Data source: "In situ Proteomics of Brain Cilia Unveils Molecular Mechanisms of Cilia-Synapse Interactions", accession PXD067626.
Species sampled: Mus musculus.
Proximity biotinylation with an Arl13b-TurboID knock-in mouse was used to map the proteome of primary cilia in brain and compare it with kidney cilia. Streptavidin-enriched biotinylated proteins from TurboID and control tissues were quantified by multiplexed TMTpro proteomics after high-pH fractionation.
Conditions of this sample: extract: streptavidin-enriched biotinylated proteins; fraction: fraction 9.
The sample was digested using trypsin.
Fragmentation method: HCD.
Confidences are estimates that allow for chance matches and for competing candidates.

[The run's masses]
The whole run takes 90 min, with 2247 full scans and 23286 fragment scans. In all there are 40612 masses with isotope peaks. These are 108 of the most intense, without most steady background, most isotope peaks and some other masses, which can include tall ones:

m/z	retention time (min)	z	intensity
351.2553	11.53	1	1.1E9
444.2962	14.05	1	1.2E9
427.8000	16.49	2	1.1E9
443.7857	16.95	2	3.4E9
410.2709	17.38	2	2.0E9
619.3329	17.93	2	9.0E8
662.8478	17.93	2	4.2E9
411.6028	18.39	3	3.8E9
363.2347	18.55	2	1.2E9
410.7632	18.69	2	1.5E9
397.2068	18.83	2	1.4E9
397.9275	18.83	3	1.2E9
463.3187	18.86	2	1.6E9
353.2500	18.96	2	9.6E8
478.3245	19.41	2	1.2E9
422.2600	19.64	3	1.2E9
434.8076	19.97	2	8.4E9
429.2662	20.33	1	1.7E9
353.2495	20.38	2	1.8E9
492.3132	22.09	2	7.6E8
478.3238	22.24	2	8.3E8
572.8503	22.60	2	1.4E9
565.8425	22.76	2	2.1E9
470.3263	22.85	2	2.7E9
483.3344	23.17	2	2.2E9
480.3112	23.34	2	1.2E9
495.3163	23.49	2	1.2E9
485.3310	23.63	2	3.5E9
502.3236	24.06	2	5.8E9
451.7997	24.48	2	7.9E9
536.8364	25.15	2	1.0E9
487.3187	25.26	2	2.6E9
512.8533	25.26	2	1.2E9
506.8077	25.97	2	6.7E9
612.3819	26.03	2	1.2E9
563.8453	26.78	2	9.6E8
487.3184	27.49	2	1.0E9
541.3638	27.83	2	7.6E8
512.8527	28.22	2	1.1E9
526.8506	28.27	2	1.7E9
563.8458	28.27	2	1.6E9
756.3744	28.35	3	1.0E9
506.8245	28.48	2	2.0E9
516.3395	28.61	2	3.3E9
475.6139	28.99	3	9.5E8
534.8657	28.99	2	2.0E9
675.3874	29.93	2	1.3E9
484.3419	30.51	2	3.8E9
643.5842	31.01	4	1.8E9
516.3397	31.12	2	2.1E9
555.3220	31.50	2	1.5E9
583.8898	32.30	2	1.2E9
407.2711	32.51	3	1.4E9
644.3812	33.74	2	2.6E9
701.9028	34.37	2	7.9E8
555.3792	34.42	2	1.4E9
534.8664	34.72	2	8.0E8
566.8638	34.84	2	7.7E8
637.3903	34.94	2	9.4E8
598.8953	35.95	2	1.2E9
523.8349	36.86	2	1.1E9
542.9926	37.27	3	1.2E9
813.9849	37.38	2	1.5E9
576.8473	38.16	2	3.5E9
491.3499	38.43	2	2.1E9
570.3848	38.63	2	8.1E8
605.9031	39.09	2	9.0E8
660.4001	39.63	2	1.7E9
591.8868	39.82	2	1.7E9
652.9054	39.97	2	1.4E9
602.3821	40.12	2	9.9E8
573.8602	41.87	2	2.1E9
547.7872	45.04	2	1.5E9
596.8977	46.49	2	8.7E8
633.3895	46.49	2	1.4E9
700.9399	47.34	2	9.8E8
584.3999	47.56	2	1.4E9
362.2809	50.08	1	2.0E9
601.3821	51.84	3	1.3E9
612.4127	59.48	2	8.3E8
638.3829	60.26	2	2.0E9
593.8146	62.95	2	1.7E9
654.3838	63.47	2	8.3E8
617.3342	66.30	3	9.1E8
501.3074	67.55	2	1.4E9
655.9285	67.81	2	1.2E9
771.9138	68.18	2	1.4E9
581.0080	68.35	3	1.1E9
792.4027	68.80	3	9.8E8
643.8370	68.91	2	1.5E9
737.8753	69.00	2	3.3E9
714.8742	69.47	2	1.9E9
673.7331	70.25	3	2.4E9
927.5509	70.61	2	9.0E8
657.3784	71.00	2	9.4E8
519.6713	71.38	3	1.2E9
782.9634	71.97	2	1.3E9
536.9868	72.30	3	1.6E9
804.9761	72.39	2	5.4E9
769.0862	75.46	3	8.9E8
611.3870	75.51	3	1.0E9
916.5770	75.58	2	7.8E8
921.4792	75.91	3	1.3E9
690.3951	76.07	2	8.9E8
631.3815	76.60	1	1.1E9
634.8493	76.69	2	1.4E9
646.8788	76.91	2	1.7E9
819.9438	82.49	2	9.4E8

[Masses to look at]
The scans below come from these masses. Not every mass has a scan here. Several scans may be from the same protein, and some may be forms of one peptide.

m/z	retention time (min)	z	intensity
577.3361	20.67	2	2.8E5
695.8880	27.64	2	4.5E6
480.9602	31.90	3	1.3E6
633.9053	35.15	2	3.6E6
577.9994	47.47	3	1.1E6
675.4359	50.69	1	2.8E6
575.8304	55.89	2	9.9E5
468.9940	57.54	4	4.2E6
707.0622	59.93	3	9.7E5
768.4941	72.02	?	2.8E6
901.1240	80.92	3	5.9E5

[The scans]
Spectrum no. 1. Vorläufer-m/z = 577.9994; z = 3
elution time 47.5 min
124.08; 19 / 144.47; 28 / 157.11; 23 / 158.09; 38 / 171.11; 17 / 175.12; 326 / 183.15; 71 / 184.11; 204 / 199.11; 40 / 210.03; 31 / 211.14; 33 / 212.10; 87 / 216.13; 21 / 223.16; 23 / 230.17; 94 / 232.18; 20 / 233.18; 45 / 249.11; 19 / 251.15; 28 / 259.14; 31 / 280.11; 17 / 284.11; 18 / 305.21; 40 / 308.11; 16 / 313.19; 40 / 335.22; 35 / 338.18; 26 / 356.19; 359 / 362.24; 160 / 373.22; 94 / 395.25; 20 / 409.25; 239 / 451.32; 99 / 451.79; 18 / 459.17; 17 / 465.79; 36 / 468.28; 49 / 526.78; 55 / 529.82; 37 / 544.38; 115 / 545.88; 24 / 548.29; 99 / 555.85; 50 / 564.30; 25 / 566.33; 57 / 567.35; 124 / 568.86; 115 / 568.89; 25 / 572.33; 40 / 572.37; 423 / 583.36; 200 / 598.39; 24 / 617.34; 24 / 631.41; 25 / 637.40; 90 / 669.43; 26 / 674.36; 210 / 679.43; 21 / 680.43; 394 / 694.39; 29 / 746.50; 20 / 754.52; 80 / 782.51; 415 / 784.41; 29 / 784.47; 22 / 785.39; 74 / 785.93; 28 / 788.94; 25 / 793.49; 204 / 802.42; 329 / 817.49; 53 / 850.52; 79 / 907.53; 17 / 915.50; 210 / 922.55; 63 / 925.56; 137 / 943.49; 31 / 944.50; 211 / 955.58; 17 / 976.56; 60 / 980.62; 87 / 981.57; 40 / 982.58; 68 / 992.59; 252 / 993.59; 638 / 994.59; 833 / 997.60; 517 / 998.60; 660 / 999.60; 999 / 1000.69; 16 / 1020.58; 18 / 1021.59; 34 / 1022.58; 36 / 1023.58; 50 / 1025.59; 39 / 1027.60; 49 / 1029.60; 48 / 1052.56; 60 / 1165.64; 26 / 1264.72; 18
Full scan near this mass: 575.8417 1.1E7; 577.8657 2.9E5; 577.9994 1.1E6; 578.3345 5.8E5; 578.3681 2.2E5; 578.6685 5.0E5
Peak identities: y1 175.12, y6 617.34, y7 674.36, y8 802.42, y9 915.50, y10 1052.56, y10^2 526.78, y11 1165.64, y12 1264.72, b1 468.28, b2 567.35, b3 680.43, b4 817.49, b4^2 409.25, b5^2 465.79, b6^2 529.82, b10^2 694.39, y1-18 157.11, y1-17 158.09, y8-18 784.41, y8-17 785.39, prec-17^3 572.33, internal-QGIG 356.19, cleaved tag 305.21
Shortlist: {"(+304.21)-YVLHIQGSQGIGR": "99%"}

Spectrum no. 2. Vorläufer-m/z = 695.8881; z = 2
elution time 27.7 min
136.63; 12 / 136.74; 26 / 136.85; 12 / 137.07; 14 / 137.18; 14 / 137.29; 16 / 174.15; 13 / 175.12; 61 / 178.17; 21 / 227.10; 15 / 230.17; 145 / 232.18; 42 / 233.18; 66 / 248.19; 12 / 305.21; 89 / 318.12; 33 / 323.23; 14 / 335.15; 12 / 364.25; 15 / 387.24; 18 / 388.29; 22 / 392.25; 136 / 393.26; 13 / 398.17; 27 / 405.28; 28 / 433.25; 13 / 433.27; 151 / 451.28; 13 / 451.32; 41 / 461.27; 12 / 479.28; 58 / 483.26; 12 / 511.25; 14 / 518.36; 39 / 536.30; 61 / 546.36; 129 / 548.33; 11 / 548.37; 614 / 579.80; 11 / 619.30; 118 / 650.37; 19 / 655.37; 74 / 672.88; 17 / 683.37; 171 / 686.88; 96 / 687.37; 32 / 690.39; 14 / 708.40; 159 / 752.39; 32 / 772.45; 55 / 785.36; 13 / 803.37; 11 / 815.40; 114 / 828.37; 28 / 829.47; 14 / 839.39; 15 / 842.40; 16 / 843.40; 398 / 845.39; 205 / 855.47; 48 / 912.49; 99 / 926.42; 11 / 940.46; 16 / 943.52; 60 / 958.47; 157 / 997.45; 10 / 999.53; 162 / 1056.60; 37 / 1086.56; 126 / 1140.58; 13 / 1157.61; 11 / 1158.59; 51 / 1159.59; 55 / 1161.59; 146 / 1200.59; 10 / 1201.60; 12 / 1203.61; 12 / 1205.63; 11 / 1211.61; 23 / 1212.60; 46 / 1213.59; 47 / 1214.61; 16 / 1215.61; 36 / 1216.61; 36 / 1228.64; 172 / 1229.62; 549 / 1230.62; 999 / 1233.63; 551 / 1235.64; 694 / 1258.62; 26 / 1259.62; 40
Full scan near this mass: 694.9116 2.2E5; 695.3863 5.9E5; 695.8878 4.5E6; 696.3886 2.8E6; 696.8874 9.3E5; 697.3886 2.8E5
Peak identities: y1 451.32, y2 548.37, y3 708.40, y4 855.47, y5 912.49, y6 999.53, b1 392.25, b2 479.28, b3 536.30, b4 683.37, b5 843.40, b6 940.46, y3-18 690.39, b2-18 461.27, a1 364.25, a2 451.28, a4 655.37, a5 815.40, prec-18^2 686.88, prec-17^2 687.37, cleaved tag 305.21
Shortlist: {"(+304.21)-SSGFC(+57.02)PK(+304.21)": "99%"}

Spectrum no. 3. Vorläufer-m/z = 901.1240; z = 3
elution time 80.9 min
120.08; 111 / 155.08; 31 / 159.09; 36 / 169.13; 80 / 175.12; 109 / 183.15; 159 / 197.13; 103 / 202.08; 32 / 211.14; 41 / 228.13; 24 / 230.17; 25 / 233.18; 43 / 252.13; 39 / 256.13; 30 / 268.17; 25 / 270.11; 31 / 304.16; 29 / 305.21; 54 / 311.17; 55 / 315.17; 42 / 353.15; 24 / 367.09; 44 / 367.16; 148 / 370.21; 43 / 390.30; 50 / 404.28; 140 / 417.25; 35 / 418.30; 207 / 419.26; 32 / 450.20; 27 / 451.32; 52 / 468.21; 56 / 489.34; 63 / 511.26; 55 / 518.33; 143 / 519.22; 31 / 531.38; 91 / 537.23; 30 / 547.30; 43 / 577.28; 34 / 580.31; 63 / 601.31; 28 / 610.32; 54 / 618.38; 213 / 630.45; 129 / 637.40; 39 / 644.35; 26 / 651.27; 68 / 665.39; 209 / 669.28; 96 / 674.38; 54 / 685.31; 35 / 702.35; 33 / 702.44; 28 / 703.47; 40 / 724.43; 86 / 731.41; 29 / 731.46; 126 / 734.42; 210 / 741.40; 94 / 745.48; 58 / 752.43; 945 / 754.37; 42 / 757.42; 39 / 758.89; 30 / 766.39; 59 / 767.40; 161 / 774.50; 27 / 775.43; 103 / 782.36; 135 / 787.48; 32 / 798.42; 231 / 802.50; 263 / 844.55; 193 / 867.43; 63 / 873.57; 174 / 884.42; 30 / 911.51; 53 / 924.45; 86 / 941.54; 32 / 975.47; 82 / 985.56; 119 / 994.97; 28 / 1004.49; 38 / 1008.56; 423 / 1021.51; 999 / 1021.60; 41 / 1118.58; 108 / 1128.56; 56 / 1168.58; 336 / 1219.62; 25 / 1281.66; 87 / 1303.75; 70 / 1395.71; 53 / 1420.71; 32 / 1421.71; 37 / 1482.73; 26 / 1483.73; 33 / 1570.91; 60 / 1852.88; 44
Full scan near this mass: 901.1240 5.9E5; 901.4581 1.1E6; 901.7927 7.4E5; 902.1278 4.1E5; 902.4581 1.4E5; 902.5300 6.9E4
Peak identities: y1 175.12, y2 304.16, y3 417.25, y4 580.31, y5 766.39, y6 867.43, y7 924.45, y8 1021.51, y8^2 511.26, y9 1168.58, y10 1281.66, y11 1395.71, y12 1482.73, y16 1852.88, y17^2 975.47, b1 404.28, b2 518.33, b3 665.39, b4 752.43, b8 1118.58, b9 1219.62, b11 1420.71, y8-17 1004.49, b4-18 734.42, a3 637.40, a4 724.43, internal-PG 155.08, internal-SN 202.08, internal-NL 228.13, internal-PPG 252.13, internal-PGT 256.13, internal-PGD 270.11, internal-SNL 315.17, internal-PPGD 367.16, internal-PPGDT 468.21, immonium F 120.08, immonium W 159.09, cleaved tag 305.21, b11 iso1 1421.71, y12 iso1 1483.73
Shortlist: {"(+304.21)-VNFSPPGDTSNLFPGTWYLER": "99%"}

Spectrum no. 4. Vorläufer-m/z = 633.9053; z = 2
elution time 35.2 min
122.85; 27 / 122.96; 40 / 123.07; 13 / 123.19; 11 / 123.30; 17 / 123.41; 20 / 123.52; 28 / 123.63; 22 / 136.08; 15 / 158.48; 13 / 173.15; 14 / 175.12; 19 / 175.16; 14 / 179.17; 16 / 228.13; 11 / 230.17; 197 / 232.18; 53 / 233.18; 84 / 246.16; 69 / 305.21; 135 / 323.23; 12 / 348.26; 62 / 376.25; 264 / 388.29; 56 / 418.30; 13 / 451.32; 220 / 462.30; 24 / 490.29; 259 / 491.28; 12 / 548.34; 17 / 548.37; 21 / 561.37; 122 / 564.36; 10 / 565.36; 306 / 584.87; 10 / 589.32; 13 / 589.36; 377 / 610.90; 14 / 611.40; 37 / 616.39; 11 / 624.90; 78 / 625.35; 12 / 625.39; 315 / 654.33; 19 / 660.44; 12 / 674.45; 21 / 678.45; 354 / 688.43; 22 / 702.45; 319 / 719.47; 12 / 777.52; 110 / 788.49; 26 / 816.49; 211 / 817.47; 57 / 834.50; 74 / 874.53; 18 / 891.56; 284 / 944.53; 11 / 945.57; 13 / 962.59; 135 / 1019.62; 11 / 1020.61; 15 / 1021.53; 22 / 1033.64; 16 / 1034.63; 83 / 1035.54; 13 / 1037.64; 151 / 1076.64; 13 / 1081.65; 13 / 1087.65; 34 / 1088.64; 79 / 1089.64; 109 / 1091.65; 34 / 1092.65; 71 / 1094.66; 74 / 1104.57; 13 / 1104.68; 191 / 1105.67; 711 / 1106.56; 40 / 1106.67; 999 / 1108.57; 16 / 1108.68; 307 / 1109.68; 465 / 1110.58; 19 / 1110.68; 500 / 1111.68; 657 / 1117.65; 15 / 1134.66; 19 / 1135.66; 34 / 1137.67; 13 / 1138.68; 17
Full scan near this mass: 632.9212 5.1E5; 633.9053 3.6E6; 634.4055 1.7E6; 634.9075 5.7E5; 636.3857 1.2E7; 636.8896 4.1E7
Peak identities: y1 451.32, y2 565.36, y3 678.45, y4 777.52, y6 891.56, b1 376.25, b3 490.29, b4 589.36, b5 702.45, b6 816.49, y2-17 548.34, y3-18 660.44, y6-17 874.53, a1 348.26, a3 462.30, a4 561.37, a5 674.45, a6 788.49, prec-18^2 624.90, prec-17^2 625.39, cleaved tag 305.21
Shortlist: {"(+304.21)-AGGVLNK(+304.21)": "85%"}

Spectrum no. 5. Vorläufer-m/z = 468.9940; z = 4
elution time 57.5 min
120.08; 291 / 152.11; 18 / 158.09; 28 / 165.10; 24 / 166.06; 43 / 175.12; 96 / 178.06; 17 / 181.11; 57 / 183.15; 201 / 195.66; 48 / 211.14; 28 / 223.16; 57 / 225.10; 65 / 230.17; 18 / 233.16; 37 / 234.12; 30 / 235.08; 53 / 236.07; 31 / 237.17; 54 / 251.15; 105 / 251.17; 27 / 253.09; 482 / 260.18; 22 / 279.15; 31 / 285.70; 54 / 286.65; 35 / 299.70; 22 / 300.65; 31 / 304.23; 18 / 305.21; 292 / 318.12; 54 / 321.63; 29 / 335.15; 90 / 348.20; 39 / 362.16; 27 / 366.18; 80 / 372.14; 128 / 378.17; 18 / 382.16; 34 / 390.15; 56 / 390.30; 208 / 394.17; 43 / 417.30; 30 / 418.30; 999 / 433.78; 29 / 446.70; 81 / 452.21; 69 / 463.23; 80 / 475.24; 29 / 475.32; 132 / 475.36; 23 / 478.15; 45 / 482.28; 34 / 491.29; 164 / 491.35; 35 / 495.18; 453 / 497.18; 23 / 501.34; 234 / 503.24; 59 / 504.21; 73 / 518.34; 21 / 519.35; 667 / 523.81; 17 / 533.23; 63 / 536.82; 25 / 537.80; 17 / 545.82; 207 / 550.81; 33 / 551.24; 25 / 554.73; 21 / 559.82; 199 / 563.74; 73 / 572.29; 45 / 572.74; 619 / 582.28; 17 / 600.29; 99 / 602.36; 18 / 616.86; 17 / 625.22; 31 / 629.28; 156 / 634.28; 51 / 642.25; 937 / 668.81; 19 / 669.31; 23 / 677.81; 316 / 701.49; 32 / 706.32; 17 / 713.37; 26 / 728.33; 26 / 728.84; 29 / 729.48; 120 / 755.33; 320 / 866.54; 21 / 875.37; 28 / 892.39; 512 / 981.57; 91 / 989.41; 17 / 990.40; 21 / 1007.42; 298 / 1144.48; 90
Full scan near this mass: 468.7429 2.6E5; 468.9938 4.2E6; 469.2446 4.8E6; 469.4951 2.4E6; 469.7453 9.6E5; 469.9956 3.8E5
Peak identities: y1 175.12, y2 335.15, y3 495.18, y4 642.25, y4^2 321.63, y5 755.33, y5^2 378.17, y6 892.39, y6^2 446.70, y7 1007.42, y7^2 504.21, y8 1144.48, y8^2 572.74, y8^3 382.16, y9^2 629.28, y10^2 677.81, y10^3 452.21, y11^2 728.33, b1 418.30, b2 519.35, b4 729.48, b5 866.54, b5^2 433.78, b6 981.57, b6^2 491.29, b7^2 559.82, y1-17 158.09, y2-17 318.12, y3-17 478.15, y4-17 625.22, y6-17 875.37, y7-18 989.41, y7-17 990.40, y8-18^2 563.74, y10-18^2 668.81, b2-18 501.34, b6-18^2 482.28, b7-18^2 550.81, a1 390.30, a2 491.35, a4 701.49, internal-PI-28 183.15, internal-PI 211.14, internal-IH-28 223.16, internal-HD-28 225.10, internal-IH 251.15, internal-HD 253.09, internal-PIH 348.20, internal-IHD 366.18, internal-HDH 390.15, internal-PIHD 463.23, internal-IHDH 503.24, internal-PIHDH 600.29, internal-PIHDHI 713.37, immonium F 120.08, cleaved tag 305.21, y10-18^2 iso1 669.31, y11^2 iso1 728.84
Shortlist: {"(+304.21)-LTPIHDHIFC(+57.02)C(+57.02)R": "99%"}

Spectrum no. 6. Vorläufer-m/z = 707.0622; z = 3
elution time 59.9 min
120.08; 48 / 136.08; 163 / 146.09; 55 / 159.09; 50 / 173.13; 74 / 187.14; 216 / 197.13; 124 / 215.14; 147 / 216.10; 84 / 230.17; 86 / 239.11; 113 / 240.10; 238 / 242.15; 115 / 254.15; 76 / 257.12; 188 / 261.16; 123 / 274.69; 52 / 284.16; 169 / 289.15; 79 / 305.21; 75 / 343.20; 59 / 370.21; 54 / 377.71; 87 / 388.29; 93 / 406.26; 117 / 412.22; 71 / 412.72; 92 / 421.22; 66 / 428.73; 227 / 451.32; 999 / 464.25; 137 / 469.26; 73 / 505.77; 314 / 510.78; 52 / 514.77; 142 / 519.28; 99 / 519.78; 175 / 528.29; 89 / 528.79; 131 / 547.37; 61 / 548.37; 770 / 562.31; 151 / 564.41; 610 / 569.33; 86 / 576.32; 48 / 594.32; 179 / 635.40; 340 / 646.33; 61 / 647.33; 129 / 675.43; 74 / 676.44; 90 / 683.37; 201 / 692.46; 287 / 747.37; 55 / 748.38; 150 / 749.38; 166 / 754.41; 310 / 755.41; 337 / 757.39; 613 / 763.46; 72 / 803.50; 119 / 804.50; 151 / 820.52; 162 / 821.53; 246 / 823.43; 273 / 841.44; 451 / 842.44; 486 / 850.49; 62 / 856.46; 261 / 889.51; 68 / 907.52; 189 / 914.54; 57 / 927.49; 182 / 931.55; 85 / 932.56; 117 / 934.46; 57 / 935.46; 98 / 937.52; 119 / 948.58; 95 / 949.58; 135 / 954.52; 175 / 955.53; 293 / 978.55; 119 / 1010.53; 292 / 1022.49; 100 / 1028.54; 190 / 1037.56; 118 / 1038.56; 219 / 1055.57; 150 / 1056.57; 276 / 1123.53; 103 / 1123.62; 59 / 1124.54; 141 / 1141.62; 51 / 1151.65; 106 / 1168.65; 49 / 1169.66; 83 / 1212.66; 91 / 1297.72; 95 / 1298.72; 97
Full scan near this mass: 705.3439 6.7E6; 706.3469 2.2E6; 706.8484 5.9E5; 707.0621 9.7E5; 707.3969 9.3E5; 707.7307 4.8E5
Peak identities: y1 451.32, y2 548.37, y2^2 274.69, y3 635.40, y4 763.46, y5 850.49, y6 907.52, y7 978.55, b1 406.26, b3 594.32, b4 757.39, b5 856.46, b6 927.49, b7 1028.54, b8 1141.62, b9 1212.66, y6-18 889.51, b7-18 1010.53, b8-18 1123.62, internal-AGS 216.10, internal-LAG 242.15, internal-TLAG 343.20, immonium Y 136.08, cleaved tag 305.21
Shortlist: {"(+304.21)-TGMYVATLAGSQSPK(+304.21)": "99%"}

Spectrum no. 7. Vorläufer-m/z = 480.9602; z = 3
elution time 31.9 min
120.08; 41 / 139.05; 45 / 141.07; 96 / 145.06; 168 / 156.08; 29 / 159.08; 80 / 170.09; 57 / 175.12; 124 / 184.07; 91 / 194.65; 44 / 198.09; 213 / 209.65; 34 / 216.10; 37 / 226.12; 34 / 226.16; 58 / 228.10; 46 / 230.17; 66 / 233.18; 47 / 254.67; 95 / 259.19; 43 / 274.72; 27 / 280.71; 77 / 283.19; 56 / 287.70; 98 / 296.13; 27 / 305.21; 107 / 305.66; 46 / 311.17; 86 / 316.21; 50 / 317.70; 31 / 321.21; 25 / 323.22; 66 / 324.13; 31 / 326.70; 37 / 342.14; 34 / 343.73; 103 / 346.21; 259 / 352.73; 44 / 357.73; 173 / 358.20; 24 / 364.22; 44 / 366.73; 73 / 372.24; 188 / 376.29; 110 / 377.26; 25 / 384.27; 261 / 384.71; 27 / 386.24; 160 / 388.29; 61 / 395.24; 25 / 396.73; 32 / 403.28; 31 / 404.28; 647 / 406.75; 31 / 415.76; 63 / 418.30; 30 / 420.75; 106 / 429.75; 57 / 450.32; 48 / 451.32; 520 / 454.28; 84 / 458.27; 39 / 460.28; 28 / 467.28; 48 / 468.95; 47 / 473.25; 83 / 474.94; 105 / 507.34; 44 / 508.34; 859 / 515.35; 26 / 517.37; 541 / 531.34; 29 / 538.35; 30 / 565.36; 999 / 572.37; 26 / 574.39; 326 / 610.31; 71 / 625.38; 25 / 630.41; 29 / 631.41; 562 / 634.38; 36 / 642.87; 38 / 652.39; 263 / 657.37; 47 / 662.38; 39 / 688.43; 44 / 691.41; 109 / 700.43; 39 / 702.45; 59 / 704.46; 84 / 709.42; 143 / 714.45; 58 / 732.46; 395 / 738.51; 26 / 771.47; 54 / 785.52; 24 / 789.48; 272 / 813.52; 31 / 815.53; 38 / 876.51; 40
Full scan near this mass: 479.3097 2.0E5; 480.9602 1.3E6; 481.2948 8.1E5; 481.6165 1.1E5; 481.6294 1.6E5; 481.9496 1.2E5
Peak identities: y1 451.32, y1^2 226.16, y2 508.34, y2^2 254.67, y3 565.36, y3^2 283.19, y4 652.39, y4^2 326.70, y5 709.42, b1 404.28, b2 517.37, b3 574.39, b4 631.41, b5 732.46, b6 789.48, b7 876.51, y4-18 634.38, y4-18^2 317.70, y5-18 691.41, y5-18^2 346.21, y6-18^2 396.73, b5-18 714.45, b6-18 771.47, a1 376.29, a5 704.46, internal-GT-18 141.07, internal-GS 145.06, internal-GT 159.08, internal-GGT-18 198.09, internal-GGT 216.10, cleaved tag 305.21
Shortlist: {"(+304.21)-VLGGTGSGGK(+304.21)": "99%"}

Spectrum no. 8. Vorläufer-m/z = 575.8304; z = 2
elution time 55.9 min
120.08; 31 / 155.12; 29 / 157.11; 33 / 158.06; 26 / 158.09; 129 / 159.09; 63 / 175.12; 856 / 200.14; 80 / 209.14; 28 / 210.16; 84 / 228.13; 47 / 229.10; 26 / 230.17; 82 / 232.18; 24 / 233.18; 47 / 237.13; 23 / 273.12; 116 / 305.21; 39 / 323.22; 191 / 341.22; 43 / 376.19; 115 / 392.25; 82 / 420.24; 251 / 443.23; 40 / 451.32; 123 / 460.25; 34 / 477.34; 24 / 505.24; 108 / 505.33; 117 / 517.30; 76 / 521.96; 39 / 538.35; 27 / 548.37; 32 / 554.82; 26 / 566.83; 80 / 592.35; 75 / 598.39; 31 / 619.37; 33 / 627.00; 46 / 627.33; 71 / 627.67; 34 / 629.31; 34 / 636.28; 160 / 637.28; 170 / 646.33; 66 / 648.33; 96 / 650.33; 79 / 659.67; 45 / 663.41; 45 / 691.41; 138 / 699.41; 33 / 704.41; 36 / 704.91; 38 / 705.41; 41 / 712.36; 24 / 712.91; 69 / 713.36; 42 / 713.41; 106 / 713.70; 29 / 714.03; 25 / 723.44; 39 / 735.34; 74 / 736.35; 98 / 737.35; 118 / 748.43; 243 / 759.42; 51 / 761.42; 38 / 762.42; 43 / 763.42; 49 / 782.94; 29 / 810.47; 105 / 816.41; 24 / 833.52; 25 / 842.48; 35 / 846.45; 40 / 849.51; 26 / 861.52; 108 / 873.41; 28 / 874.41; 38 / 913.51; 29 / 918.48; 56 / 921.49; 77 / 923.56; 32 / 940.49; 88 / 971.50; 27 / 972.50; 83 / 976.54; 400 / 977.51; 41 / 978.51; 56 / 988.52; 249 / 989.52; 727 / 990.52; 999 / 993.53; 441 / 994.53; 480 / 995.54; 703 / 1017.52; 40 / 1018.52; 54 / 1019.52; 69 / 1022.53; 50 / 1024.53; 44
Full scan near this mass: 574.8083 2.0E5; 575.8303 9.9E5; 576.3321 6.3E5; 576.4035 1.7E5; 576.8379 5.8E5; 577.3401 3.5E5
Peak identities: y1 175.12, y4 460.25, y5 646.33, y6 759.42, b1 392.25, b2 505.33, b3 691.41, b4 748.43, b5 861.52, b6 976.54, y1-18 157.11, y1-17 158.09, y2-17 273.12, y4-17 443.23, y5-17 629.31, a2 477.34, a5 833.52, prec-18^2 566.83, immonium W 159.09, cleaved tag 305.21
Shortlist: {"(+304.21)-SLWGLDR": "99%"}

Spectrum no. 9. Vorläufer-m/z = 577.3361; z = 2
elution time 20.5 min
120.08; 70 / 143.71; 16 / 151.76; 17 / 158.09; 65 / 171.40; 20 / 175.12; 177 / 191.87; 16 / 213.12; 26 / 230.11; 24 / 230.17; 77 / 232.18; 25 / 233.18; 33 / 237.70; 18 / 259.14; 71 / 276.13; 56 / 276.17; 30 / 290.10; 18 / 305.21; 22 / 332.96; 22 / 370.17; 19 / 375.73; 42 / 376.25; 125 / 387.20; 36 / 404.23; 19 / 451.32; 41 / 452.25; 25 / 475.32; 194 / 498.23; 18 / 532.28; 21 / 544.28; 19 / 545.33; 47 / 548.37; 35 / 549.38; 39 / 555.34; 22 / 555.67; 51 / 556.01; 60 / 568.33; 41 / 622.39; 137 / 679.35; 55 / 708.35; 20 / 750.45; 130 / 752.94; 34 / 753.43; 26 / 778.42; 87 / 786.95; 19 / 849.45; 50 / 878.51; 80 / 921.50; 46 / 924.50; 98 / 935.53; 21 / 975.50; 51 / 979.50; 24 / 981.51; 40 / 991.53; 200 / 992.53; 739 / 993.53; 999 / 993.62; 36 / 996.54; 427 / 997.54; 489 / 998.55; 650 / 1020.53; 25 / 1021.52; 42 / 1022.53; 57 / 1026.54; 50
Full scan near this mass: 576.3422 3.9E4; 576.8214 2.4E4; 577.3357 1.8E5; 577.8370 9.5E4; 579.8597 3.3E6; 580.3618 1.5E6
Peak identities: y1 175.12, y2 276.17, y3 404.23, y4 532.28, y5 679.35, y6 778.42, b1 376.25, b2 475.32, b3 622.39, b4 750.45, b5 878.51, y1-17 158.09, y2-17 259.14, y3-17 387.20, prec-18^2 568.33, immonium F 120.08, cleaved tag 305.21
Shortlist: {"(+304.21)-AVFQQTR": "99%"}

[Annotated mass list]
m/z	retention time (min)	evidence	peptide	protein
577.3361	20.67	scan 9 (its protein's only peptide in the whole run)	(+304.21)-AVFQQTR	Adgrg1 (rests on one peptide)
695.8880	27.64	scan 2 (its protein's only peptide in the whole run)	(+304.21)-SSGFC(+57.02)PK(+304.21)	Slc44a1 (rests on one peptide)
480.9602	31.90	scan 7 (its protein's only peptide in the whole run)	(+304.21)-VLGGTGSGGK(+304.21)	Zswim8 (rests on one peptide)
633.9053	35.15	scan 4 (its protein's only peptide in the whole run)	(+304.21)-AGGVLNK(+304.21)	Nyap1 (rests on one peptide)
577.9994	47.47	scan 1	(+304.21)-YVLHIQGSQGIGR	Slc6a7
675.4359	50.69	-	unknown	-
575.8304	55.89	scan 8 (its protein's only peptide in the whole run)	(+304.21)-SLWGLDR	Prkar2a (rests on one peptide)
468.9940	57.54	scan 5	(+304.21)-LTPIHDHIFC(+57.02)C(+57.02)R	Psmb6
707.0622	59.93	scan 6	(+304.21)-TGMYVATLAGSQSPK(+304.21)	Slc6a7
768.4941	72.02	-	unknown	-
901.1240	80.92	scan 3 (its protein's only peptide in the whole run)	(+304.21)-VNFSPPGDTSNLFPGTWYLER	Hmgcs2 (rests on one peptide)

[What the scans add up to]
- Scans 1 and 6: 2 peptides of Sodium-dependent proline transporter (Slc6a7, Q6PGE7). These scans cover residues 197-209 and 588-602 of its 637 residues.